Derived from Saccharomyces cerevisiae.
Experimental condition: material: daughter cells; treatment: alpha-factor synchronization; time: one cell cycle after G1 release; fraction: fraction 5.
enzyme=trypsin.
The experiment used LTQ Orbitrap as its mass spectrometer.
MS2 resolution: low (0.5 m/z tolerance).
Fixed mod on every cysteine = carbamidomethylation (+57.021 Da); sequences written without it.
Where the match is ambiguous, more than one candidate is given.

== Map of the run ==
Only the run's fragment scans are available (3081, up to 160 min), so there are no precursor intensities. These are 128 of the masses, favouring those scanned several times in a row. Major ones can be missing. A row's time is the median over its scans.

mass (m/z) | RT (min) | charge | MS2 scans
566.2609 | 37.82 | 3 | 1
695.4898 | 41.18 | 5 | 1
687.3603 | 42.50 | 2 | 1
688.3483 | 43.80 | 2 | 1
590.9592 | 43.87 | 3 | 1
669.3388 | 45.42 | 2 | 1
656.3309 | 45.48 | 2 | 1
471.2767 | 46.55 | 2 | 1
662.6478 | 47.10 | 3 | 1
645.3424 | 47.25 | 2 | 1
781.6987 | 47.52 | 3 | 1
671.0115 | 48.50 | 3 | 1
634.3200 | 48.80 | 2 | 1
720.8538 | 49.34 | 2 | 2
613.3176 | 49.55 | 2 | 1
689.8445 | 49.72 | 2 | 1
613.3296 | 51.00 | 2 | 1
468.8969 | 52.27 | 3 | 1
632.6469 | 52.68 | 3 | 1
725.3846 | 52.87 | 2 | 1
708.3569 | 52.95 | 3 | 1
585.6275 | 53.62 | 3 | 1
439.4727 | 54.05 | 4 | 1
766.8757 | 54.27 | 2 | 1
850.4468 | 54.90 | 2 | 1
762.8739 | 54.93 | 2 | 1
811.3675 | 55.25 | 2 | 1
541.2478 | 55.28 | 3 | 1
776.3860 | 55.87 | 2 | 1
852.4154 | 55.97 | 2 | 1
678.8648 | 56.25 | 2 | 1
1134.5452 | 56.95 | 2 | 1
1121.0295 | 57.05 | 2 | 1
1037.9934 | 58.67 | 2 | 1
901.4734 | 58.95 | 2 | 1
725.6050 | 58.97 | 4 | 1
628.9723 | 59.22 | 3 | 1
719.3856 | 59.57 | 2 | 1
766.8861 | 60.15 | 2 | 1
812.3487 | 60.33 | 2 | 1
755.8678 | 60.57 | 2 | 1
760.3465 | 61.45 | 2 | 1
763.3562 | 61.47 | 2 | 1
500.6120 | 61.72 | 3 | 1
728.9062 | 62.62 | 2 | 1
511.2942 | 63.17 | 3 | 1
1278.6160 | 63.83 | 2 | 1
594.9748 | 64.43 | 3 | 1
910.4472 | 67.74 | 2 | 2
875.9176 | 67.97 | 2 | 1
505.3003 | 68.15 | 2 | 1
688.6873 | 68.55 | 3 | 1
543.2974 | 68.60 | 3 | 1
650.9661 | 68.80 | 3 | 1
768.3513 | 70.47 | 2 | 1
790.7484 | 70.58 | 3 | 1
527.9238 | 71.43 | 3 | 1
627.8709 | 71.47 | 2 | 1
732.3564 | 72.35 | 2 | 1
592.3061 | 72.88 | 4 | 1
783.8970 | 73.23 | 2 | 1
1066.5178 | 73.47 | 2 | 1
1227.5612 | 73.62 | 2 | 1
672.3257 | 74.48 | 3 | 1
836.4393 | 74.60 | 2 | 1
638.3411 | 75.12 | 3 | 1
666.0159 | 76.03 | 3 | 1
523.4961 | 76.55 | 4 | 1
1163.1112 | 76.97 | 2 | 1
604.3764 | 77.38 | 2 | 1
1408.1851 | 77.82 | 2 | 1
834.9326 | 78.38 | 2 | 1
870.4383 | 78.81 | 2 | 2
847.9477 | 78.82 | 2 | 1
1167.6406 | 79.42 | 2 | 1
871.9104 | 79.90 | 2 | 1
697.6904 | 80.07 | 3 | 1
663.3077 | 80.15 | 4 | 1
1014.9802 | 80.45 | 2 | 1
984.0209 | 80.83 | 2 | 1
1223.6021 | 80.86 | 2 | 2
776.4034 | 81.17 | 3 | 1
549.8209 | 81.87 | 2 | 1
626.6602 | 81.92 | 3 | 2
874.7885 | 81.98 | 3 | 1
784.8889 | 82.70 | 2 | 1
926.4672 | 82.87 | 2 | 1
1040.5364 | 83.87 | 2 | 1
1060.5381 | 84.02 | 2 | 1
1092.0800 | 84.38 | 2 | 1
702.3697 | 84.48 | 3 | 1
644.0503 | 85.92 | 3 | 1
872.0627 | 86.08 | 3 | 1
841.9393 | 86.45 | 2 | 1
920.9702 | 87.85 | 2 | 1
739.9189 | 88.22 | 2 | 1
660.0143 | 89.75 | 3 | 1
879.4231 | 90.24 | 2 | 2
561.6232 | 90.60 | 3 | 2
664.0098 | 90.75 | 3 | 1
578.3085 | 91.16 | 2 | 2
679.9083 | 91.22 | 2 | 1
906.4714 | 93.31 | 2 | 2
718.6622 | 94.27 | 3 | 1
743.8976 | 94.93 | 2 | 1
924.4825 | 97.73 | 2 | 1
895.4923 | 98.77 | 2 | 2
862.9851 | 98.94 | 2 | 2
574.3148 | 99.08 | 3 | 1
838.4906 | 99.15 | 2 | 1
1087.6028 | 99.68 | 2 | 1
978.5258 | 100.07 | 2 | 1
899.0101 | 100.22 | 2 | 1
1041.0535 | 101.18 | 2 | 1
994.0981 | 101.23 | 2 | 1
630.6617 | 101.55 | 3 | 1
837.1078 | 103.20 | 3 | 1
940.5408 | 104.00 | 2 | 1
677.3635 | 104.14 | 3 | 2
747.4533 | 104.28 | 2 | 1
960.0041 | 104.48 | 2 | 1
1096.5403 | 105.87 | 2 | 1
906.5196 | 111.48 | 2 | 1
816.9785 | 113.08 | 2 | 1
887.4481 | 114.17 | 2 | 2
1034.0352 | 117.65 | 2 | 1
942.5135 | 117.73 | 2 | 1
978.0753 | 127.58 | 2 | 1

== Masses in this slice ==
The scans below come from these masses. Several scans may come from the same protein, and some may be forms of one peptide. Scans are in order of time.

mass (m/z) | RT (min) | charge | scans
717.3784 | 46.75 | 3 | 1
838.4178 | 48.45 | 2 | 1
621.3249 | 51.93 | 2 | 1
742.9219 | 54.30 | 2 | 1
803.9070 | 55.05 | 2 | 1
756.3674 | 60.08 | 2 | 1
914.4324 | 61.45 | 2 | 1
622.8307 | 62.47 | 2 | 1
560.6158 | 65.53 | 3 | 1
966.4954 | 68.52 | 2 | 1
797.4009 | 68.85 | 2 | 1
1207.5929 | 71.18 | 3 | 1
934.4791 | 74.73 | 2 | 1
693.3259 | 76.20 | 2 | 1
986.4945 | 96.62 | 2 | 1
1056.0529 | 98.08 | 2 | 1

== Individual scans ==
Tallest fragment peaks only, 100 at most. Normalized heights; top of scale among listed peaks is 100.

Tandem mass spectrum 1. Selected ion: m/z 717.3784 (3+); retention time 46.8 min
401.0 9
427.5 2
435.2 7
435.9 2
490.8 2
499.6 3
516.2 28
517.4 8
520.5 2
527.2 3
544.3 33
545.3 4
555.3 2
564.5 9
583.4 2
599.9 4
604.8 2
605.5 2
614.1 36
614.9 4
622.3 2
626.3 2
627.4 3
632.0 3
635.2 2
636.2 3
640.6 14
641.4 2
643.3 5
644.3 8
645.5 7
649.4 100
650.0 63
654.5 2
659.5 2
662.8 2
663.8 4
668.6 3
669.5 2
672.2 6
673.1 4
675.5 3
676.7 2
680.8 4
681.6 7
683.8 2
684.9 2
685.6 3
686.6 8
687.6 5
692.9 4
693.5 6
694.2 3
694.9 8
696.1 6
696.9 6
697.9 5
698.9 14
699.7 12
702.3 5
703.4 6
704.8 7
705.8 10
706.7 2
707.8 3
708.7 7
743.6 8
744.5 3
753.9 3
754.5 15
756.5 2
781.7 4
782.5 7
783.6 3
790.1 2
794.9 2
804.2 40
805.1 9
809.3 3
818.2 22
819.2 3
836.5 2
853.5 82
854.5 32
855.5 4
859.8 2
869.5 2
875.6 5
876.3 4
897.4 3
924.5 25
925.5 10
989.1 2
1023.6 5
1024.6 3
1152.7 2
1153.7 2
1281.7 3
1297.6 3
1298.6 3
Marked peaks:
649.4: b11^2
853.5: y8
804.2: b14^2
614.1: b10^2
544.3: y5
854.5: y8 iso1
516.2: b4
924.5: y9
818.2: y15^2
640.6: b11-H2O^2
925.5: y9 iso1
705.8: y13^2
564.5: b9^2
644.3: b5
517.4: b4 iso1
643.3: y6
875.6: y16^2
1023.6: y10
545.3: y5 iso1
1024.6: y10 iso1
1281.7: y12
756.5: y7
1152.7: y11
869.5: b7
1153.7: y11 iso1
Matches: {"REDDKPKEEVAPLVPSANR": 0.99}

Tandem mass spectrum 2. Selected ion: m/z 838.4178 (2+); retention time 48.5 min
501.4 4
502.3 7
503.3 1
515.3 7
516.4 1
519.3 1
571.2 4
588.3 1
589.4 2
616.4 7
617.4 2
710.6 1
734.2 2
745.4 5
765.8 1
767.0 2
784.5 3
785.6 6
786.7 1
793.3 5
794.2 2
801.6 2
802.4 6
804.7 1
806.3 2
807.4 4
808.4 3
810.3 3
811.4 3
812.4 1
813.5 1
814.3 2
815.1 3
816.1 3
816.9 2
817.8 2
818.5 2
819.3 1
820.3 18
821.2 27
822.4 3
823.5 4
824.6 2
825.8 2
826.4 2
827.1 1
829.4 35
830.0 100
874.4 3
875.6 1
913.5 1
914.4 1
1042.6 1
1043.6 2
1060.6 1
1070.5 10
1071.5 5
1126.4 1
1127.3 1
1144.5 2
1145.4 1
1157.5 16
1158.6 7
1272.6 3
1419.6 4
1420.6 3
Marked peaks:
829.4: precursor-H2O^2
1157.5: y11
1070.5: y10
1158.6: y11 iso1
502.3: b4-NH3
616.4: y6
515.3: y5
802.4: b7
1071.5: y10 iso1
745.4: y7
501.4: b4-H2O
1419.6: y13
784.5: b7-H2O
874.4: y8
1420.6: y13 iso1
1272.6: y12
1144.5: b10-NH3
617.4: y6 iso1
503.3: b4-NH3 iso1
875.6: y8 iso1
516.4: y5 iso1
1145.4: b10-NH3 iso1
Matches: {"QKFDSPVEETPATAR": 0.99}

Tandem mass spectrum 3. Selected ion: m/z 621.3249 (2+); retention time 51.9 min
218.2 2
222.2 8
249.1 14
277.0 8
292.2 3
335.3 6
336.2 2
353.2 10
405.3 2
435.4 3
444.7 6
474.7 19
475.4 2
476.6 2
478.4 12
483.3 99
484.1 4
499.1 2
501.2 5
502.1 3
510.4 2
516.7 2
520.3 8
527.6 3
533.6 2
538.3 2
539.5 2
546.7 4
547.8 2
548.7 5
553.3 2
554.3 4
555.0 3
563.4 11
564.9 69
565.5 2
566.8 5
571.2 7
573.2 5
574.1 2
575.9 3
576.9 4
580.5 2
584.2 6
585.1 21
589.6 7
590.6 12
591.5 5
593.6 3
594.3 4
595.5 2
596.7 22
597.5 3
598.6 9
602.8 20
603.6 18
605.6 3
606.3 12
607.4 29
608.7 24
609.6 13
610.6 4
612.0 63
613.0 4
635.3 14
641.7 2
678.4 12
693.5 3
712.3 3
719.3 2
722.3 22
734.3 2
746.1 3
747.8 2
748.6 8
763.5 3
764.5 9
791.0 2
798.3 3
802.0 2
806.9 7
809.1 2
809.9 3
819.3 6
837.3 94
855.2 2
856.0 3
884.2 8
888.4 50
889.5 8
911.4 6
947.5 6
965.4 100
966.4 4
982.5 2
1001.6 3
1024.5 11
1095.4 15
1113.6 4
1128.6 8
Marked peaks:
965.4: y8
483.3: y8^2
837.3: y7
564.9: y9^2
612.0: precursor-H2O^2
607.4: y5
722.3: y6
1095.4: b9
249.1: a2
635.3: b5
478.4: y4
1024.5: b8
764.5: b6
520.3: b4
277.0: b2
1128.6: y9
947.5: y8-H2O
819.3: y7-H2O
911.4: b7
966.4: y8 iso1
405.3: b3
218.2: y2
Matches: {"IYKDDEFLAK": 0.99}

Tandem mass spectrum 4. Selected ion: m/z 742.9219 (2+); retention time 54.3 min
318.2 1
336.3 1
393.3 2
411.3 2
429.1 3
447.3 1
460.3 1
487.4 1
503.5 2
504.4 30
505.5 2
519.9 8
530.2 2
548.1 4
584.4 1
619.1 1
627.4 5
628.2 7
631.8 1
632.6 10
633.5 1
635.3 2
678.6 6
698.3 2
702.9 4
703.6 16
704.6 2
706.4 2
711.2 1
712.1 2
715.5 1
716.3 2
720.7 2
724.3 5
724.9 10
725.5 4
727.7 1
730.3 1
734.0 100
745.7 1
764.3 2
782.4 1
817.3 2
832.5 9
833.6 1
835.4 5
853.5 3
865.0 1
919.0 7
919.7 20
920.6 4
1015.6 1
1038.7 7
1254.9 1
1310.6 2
Marked peaks:
734.0: precursor-H2O^2
504.4: y4
519.9: y9^2
628.2: y11^2
1038.7: y9
678.6: y12^2
429.1: b4-H2O
505.5: y4 iso1
Matches: {"ETSELSEAK[Label:13C(6)]PLIR[Label:13C(6)]": 0.50}

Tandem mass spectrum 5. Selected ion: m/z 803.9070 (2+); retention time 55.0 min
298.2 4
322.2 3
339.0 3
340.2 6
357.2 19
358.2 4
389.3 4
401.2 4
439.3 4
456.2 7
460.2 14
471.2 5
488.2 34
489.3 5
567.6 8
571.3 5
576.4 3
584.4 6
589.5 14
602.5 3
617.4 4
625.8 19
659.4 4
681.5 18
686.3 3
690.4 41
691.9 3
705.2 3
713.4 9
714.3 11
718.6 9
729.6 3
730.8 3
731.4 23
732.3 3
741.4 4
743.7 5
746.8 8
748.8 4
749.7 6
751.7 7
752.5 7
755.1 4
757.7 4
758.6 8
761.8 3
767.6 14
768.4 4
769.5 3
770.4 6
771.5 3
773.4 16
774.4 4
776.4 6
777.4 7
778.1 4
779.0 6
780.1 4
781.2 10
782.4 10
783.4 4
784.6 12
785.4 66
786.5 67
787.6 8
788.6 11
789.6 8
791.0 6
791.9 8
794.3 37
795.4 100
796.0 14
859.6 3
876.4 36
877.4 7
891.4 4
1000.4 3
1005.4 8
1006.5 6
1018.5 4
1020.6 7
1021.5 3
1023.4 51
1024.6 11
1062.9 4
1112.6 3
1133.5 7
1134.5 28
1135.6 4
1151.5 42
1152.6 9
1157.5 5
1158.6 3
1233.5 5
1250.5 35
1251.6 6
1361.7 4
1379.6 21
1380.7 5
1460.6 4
Marked peaks:
785.4: b7-NH3
1023.4: y9
1151.5: y10
690.4: y12^2
876.4: y8
1250.5: y11
1134.5: y10-NH3
731.4: b6
1379.6: y12
625.8: y11^2
357.2: b3
681.5: y12-H2O^2
460.2: y4
1024.6: y9 iso1
714.3: b6-NH3
1152.6: y10 iso1
713.4: b6-H2O
746.8: y13^2
1005.4: y9-H2O
877.4: y8 iso1
1133.5: y10-H2O
456.2: b4
584.4: b5
340.2: b3-NH3
1251.6: y11 iso1
571.3: y5-H2O
1380.7: y12 iso1
1233.5: y11-NH3
1018.5: b9
358.2: b3 iso1
389.3: y3
1135.6: y10-NH3 iso1
1460.6: b13
1000.4: b9-H2O
339.0: b3-H2O
732.3: b6 iso1
Matches: {"NIEVQFASEEANKK": 0.99}

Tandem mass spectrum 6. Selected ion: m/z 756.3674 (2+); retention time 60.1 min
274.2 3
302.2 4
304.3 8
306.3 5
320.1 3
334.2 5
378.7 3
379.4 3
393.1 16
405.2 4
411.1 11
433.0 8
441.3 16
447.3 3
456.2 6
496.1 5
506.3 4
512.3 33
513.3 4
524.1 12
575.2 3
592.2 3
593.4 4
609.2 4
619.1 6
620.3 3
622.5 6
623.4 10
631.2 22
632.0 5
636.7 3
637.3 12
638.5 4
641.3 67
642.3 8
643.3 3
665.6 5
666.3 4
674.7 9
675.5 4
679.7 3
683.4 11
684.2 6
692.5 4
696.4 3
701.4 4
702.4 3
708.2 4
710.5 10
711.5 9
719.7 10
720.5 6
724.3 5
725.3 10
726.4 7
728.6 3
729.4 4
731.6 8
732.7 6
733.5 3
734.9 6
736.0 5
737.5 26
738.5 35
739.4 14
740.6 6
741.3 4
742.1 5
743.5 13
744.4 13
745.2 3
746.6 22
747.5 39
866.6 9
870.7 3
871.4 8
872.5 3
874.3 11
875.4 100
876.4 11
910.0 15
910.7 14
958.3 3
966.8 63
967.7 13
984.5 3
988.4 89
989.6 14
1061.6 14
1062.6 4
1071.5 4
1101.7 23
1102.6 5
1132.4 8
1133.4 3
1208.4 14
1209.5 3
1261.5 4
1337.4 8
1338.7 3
Marked peaks:
875.4: y7
988.4: y8
747.5: precursor-H2O^2
1101.7: y9
631.2: y10^2
393.1: b3-H2O
989.6: y8 iso1
744.4: y6-H2O
637.3: b5
524.1: b4
411.1: b3
876.4: y7 iso1
674.7: y11^2
619.1: b5-H2O
1102.6: y9 iso1
638.5: b5 iso1
1261.5: y10
609.2: a5
506.3: b4-H2O
620.3: b5-H2O iso1
447.3: y3
Matches: {"YSCIILDEAHER[Label:13C(6)]": 0.99}

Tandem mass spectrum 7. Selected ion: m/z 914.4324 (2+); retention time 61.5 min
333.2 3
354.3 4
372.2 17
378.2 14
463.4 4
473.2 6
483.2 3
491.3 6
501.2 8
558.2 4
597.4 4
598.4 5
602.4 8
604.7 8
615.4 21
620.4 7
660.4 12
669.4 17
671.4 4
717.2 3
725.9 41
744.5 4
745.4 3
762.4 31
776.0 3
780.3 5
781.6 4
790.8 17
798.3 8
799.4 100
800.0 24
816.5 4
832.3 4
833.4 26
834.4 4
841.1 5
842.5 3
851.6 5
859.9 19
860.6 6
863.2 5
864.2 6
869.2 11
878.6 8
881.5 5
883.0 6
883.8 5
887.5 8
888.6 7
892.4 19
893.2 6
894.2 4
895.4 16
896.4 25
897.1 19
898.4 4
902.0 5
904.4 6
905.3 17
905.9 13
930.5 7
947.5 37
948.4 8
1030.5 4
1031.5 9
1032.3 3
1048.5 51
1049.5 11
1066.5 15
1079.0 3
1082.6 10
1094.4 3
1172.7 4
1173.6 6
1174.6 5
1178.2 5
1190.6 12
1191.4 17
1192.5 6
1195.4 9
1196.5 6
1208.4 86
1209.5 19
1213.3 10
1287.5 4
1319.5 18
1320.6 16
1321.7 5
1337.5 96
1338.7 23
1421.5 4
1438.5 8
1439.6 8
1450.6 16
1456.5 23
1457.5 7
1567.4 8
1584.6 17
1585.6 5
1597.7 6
Marked peaks:
799.4: y13^2
1337.5: y11
1208.4: y10
1048.5: y9
725.9: y12^2
947.5: y8
762.4: y6
833.4: y7
1456.5: b12
615.4: y5
1209.5: y10 iso1
1319.5: y11-H2O
905.3: precursor-H2O^2
1584.6: b13
669.4: y11^2
372.2: y3
1191.4: y10-NH3
1450.6: y12
1320.6: y11-H2O iso1
1066.5: b9
378.2: b3
660.4: y11-H2O^2
1190.6: y10-H2O
1049.5: y9 iso1
1213.3: b10
1031.5: y9-NH3
1195.4: b10-H2O
1438.5: b12-H2O
501.2: y4
604.7: y10^2
948.4: y8 iso1
930.5: y8-NH3
1457.5: b12 iso1
620.4: b5
491.3: b4
1597.7: y13
1192.5: y10-NH3 iso1
473.2: b4-H2O
881.5: b7
863.2: b7-H2O
1585.6: b13 iso1
780.3: b6
834.4: y7 iso1
1030.5: y9-H2O
1032.3: y9-NH3 iso1
483.2: y4-H2O
Matches: {"TEFIECTNAFNEKPK": 0.99}

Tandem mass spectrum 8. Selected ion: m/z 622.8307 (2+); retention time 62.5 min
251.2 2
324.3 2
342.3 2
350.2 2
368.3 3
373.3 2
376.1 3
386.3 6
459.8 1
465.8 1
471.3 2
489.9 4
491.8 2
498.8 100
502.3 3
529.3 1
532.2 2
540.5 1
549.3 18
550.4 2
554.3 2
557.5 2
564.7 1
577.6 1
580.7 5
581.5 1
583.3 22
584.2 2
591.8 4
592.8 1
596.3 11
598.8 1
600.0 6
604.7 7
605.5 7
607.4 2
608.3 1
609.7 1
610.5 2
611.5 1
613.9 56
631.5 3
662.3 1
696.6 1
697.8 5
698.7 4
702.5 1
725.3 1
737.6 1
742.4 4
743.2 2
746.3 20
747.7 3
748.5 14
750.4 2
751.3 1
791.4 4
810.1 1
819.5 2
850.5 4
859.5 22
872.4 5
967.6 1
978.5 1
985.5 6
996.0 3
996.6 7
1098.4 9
Marked peaks:
498.8: y8^2
613.9: precursor-H2O^2
859.5: y7
746.3: y6
549.3: y9^2
596.3: b5-H2O
1098.4: b9
996.6: y8
386.3: b3
985.5: b8
872.4: b7
502.3: y4
368.3: b3-H2O
631.5: y5
471.3: a4
373.3: y3
Matches: {"FTHLDEEILK": 0.99}

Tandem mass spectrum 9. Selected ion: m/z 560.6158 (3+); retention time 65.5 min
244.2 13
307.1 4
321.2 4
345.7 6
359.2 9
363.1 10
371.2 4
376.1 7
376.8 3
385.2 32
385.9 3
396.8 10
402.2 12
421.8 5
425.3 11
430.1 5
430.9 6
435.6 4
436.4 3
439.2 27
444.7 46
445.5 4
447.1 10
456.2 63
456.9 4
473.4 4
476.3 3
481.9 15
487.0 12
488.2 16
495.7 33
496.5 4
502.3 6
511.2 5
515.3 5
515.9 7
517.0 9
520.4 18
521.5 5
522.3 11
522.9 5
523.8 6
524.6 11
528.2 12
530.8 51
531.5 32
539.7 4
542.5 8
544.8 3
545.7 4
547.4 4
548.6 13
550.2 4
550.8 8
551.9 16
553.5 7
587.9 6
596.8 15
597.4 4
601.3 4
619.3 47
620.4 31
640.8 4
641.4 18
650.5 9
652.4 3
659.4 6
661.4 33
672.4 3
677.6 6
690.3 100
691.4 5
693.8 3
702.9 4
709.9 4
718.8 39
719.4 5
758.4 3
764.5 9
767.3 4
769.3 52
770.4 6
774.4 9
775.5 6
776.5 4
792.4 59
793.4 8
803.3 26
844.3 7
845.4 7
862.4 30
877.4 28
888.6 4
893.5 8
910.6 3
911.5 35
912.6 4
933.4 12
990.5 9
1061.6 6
Marked peaks:
690.3: y6
619.3: y5
718.8: b13^2
661.4: b12^2
495.7: b9^2
531.5: b10^2
877.4: b8
439.2: b8^2
803.3: y7
488.2: y4
596.8: b11^2
244.2: y2
402.2: y7^2
487.0: b9-H2O^2
522.3: b10-H2O^2
990.5: b9
359.2: y3
515.9: y9^2
376.1: b3-NH3
1061.6: b10
691.4: y6 iso1
Matches: {"KYTGAENLLAMEDPK": 0.99}

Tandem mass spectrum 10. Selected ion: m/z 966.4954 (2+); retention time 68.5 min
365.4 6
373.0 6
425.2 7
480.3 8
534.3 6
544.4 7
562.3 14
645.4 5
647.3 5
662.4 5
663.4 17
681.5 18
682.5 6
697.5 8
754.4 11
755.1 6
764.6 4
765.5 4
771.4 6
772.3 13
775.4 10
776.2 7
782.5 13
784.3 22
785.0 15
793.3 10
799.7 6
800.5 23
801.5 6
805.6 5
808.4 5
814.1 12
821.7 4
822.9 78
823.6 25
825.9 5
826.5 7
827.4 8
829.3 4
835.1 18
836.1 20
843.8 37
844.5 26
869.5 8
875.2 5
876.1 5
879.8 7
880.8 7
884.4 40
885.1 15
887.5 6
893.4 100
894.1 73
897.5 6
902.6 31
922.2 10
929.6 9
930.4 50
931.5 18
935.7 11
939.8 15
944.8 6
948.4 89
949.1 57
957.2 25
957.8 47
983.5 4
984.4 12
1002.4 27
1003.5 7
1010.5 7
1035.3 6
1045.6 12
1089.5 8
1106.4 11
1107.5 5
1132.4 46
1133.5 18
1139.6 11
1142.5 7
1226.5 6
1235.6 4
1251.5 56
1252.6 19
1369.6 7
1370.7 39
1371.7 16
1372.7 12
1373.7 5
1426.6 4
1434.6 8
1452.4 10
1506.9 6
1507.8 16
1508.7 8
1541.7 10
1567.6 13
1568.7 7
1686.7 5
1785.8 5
Marked peaks: none
Matches: none found

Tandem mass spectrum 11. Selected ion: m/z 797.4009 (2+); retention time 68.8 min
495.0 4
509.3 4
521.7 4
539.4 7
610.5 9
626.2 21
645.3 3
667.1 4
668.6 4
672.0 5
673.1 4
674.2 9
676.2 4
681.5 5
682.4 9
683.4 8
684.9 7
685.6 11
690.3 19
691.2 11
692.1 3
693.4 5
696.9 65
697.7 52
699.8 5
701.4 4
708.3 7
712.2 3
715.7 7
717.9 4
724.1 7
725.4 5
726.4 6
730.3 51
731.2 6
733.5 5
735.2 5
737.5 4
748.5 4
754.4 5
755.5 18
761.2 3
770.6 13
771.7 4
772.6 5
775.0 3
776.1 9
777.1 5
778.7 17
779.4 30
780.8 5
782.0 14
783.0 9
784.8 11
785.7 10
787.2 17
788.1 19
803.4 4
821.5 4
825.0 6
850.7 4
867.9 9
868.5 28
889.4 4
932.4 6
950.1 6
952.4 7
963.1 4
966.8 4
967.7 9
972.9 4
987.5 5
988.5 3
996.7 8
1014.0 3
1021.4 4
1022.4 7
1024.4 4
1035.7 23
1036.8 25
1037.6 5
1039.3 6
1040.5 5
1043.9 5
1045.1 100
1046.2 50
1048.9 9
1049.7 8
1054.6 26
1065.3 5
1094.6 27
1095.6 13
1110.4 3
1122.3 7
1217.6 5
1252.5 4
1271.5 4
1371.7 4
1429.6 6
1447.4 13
Marked peaks:
868.5: y8
1054.6: y10
626.2: y6
755.5: y7
967.7: y9
539.4: y5
708.3: b7-H2O
726.4: b7
821.5: b8-H2O
1271.5: b12
Matches: {"STSTYSVIESESGLK[Label:13C(6)]": 0.90}

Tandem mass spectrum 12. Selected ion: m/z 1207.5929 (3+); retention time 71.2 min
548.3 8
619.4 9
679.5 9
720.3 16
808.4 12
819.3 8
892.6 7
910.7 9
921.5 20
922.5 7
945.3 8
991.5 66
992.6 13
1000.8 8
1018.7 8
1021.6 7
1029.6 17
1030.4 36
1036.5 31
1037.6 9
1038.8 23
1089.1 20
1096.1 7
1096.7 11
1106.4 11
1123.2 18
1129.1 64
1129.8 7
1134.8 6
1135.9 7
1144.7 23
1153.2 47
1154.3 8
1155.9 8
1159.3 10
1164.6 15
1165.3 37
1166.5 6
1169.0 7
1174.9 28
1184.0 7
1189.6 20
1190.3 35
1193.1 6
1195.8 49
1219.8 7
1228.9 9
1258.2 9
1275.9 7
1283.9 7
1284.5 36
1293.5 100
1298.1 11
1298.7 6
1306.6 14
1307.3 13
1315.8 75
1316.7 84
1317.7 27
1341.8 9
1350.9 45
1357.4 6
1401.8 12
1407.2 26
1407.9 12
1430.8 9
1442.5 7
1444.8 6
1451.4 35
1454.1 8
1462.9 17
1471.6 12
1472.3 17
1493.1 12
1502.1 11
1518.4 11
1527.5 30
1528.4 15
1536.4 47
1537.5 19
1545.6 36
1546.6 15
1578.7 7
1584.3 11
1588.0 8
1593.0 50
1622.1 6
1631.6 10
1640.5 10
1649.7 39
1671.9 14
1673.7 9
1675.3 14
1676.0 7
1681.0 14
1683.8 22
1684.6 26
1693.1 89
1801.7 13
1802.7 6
Marked peaks:
1293.5: b11 or y24^2
1693.1: y31^2
1316.7: y13
1315.8: b23^2
991.5: y10
1129.1: y31^3
1593.0: y29^2
1153.2: b20^2
1536.4: y28^2
1350.9: y25^2
1649.7: y30^2
1165.3: b10
1545.6: b13
1451.4: b26^2
1036.5: b9
1317.7: y13 iso1
1407.2: y26^2
1038.8: y20^2
921.5: b8
1089.1: b19^2
720.3: y7
1546.6: b13 iso1
1164.6: y22^2
1671.9: b31-H2O^2
1306.6: b23-H2O^2
1681.0: b31^2
992.6: y10 iso1
1801.7: b15
1401.8: b25^2
1471.6: y27^2
808.4: b7
1106.4: y11
1502.1: b27^2
1631.6: b30^2
1673.7: b14
1430.8: b12
1037.6: b9 iso1
1258.2: b22^2
910.7: y18^2
1228.9: y23^2
619.4: y6
548.3: y5
819.3: y8
1588.0: b29^2
945.3: b16^2
1578.7: b29-H2O^2
1096.1: y21^2
922.5: b8 iso1
1444.8: y14
1802.7: b15 iso1
1298.7: y13-H2O
1622.1: b30-H2O^2
Matches: {"VHSIIEEIDEQHDQQSSSNKPIDTAVTATSVNK": 0.99}

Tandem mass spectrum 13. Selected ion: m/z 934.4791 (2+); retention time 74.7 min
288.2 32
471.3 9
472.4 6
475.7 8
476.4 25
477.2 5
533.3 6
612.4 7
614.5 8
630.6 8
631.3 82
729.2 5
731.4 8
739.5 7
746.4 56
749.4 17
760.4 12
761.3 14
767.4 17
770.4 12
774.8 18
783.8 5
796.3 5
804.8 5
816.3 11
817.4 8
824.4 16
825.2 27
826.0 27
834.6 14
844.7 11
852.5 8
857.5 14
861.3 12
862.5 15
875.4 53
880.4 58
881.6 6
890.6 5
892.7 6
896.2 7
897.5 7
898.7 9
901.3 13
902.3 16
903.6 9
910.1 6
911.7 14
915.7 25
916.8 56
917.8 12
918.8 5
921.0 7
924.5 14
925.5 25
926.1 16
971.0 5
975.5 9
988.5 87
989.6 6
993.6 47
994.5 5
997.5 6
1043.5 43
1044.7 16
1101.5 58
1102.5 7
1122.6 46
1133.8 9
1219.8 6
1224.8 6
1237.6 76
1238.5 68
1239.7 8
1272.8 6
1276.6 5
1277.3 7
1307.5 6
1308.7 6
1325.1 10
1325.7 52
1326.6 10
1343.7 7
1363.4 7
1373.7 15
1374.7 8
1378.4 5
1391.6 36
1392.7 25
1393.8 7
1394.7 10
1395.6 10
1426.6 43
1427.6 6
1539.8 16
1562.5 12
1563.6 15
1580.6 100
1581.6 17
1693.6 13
Marked peaks:
1580.6: b14
988.5: y8
631.3: y5
1237.6: b11
880.4: b8
1101.5: y9
746.4: y6
875.4: y7
1325.7: y11
993.6: b9
1122.6: b10
1426.6: y12
288.2: y2
925.5: precursor-H2O^2
749.4: b7-H2O
767.4: b7
1581.6: b14 iso1
1539.8: y13
1563.6: b14-NH3
862.5: b8-H2O
834.6: y14^2
1693.6: b15
770.4: y13^2
1326.6: y11 iso1
975.5: b9-H2O
852.5: a8
1102.5: y9 iso1
739.5: a7
612.4: b6-H2O
1307.5: y11-H2O
1427.6: y12 iso1
1219.8: b11-H2O
881.6: b8 iso1
989.6: y8 iso1
994.5: b9 iso1
729.2: y6-NH3
Matches: {"SIQLTSHLLEDNNDLR": 0.99}

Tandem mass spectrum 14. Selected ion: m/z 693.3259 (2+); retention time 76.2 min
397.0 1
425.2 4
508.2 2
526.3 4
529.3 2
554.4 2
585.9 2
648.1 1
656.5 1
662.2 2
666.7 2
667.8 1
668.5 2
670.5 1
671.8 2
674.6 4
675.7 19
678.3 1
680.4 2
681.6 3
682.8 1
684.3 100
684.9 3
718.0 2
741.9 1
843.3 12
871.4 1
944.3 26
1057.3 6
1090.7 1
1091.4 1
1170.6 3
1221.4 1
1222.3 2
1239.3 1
Marked peaks:
684.3: precursor-H2O^2
944.3: y7
843.3: y6
1057.3: y8
526.3: b5-NH3
1170.6: y9
1222.3: b10-NH3
529.3: y8^2
Matches: {"QSLLTCEEFMK": 0.99}

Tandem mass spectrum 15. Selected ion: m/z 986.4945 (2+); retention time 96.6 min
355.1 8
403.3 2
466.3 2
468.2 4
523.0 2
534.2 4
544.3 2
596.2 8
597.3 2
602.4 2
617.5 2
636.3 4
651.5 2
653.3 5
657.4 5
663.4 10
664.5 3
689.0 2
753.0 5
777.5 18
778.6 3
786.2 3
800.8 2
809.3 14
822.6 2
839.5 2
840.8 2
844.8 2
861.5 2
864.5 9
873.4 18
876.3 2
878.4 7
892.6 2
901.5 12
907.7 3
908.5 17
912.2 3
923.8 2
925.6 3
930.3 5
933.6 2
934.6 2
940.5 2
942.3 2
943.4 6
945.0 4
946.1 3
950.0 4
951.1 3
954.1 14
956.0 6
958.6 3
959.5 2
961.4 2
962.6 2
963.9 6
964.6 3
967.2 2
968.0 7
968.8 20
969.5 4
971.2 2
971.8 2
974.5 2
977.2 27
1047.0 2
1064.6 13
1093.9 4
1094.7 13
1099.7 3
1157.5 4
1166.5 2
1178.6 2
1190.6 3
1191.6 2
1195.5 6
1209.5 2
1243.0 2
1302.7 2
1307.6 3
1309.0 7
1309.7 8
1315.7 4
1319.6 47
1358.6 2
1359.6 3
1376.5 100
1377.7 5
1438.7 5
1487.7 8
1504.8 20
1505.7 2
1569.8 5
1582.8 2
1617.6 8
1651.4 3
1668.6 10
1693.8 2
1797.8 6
Marked peaks:
1376.5: y11
1319.6: y10
977.2: precursor-H2O^2
1504.8: y12
873.4: y14^2
777.5: y6
908.5: y7
809.3: y13^2
1094.7: y8
1064.6: b9
663.4: y5
1668.6: b14
864.5: y14-H2O^2
1487.7: y12-NH3
355.1: b3
1617.6: y13
1309.7: b11
596.2: b5
878.4: b8
1195.5: b10
1797.8: b15
1377.7: y11 iso1
1438.7: b12
1569.8: b13
653.3: b6
753.0: y12^2
534.2: y4
468.2: b4
636.3: b6-NH3
778.6: y6 iso1
1359.6: y11-NH3
664.5: y5 iso1
403.3: y3
597.3: b5 iso1
1358.6: y11-H2O
1505.7: y12 iso1
Matches: {"IIQLQGPQWMNEMVER": 0.99}

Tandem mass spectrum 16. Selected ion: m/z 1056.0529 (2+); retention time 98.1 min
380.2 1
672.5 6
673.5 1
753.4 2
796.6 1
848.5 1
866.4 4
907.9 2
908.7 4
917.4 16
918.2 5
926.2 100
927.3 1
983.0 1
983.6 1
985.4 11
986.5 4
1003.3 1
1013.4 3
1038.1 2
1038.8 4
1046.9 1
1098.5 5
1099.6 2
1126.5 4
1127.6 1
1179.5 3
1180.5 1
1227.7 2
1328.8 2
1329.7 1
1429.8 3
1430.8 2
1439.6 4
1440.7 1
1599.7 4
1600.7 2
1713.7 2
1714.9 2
Marked peaks:
926.2: y17^2
985.4: y9
672.5: y6
1126.5: b10
986.5: y9 iso1
1439.6: b13
866.4: b8-H2O
1599.7: y15
1429.8: y13
1013.4: b9
1713.7: y16
1714.9: y16 iso1
1227.7: y11
1600.7: y15 iso1
1328.8: y12
1430.8: y13 iso1
673.5: y6 iso1
1127.6: b10 iso1
1329.7: y12 iso1
1440.7: b13 iso1
Matches: {"YPHNGLTTELPTDLGELLK": 0.99}

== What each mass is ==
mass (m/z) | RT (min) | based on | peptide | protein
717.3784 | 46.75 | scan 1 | REDDKPKEEVAPLVPSANR | TIF4631
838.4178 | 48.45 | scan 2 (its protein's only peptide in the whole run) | QKFDSPVEETPATAR | FIP1 (rests on one peptide)
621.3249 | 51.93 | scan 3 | IYKDDEFLAK | UBA4
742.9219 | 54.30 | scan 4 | ETSELSEAK[Label:13C(6)]PLIR[Label:13C(6)] (uncertain) | AHA1, if the peptide is right
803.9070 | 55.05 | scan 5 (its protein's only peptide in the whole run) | NIEVQFASEEANKK | LAM6 (rests on one peptide)
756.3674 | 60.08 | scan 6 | YSCIILDEAHER[Label:13C(6)] | PRP43
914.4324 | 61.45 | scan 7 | TEFIECTNAFNEKPK | GEA2
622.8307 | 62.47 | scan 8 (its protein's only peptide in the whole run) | FTHLDEEILK | UBP1 (rests on one peptide)
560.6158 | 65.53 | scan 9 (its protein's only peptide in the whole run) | KYTGAENLLAMEDPK | MAP2 (rests on one peptide)
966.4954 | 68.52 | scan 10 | unlabelled | -
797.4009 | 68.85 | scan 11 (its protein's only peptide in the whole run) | STSTYSVIESESGLK[Label:13C(6)] | TOS7 (rests on one peptide)
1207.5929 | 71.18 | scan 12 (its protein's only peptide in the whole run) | VHSIIEEIDEQHDQQSSSNKPIDTAVTATSVNK | LOS1 (rests on one peptide)
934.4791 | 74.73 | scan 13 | SIQLTSHLLEDNNDLR | GEA2
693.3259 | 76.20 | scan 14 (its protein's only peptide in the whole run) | QSLLTCEEFMK | RGD1 (rests on one peptide)
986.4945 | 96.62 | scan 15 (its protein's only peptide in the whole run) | IIQLQGPQWMNEMVER | SOH1 (rests on one peptide)
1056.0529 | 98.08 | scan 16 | YPHNGLTTELPTDLGELLK | GSY2

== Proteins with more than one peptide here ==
- Scans 7 and 13: 2 peptides of ARF guanine-nucleotide exchange factor 2 (GEA2, P39993). These scans cover residues 561-575 and 1268-1283 of its 1459 residues.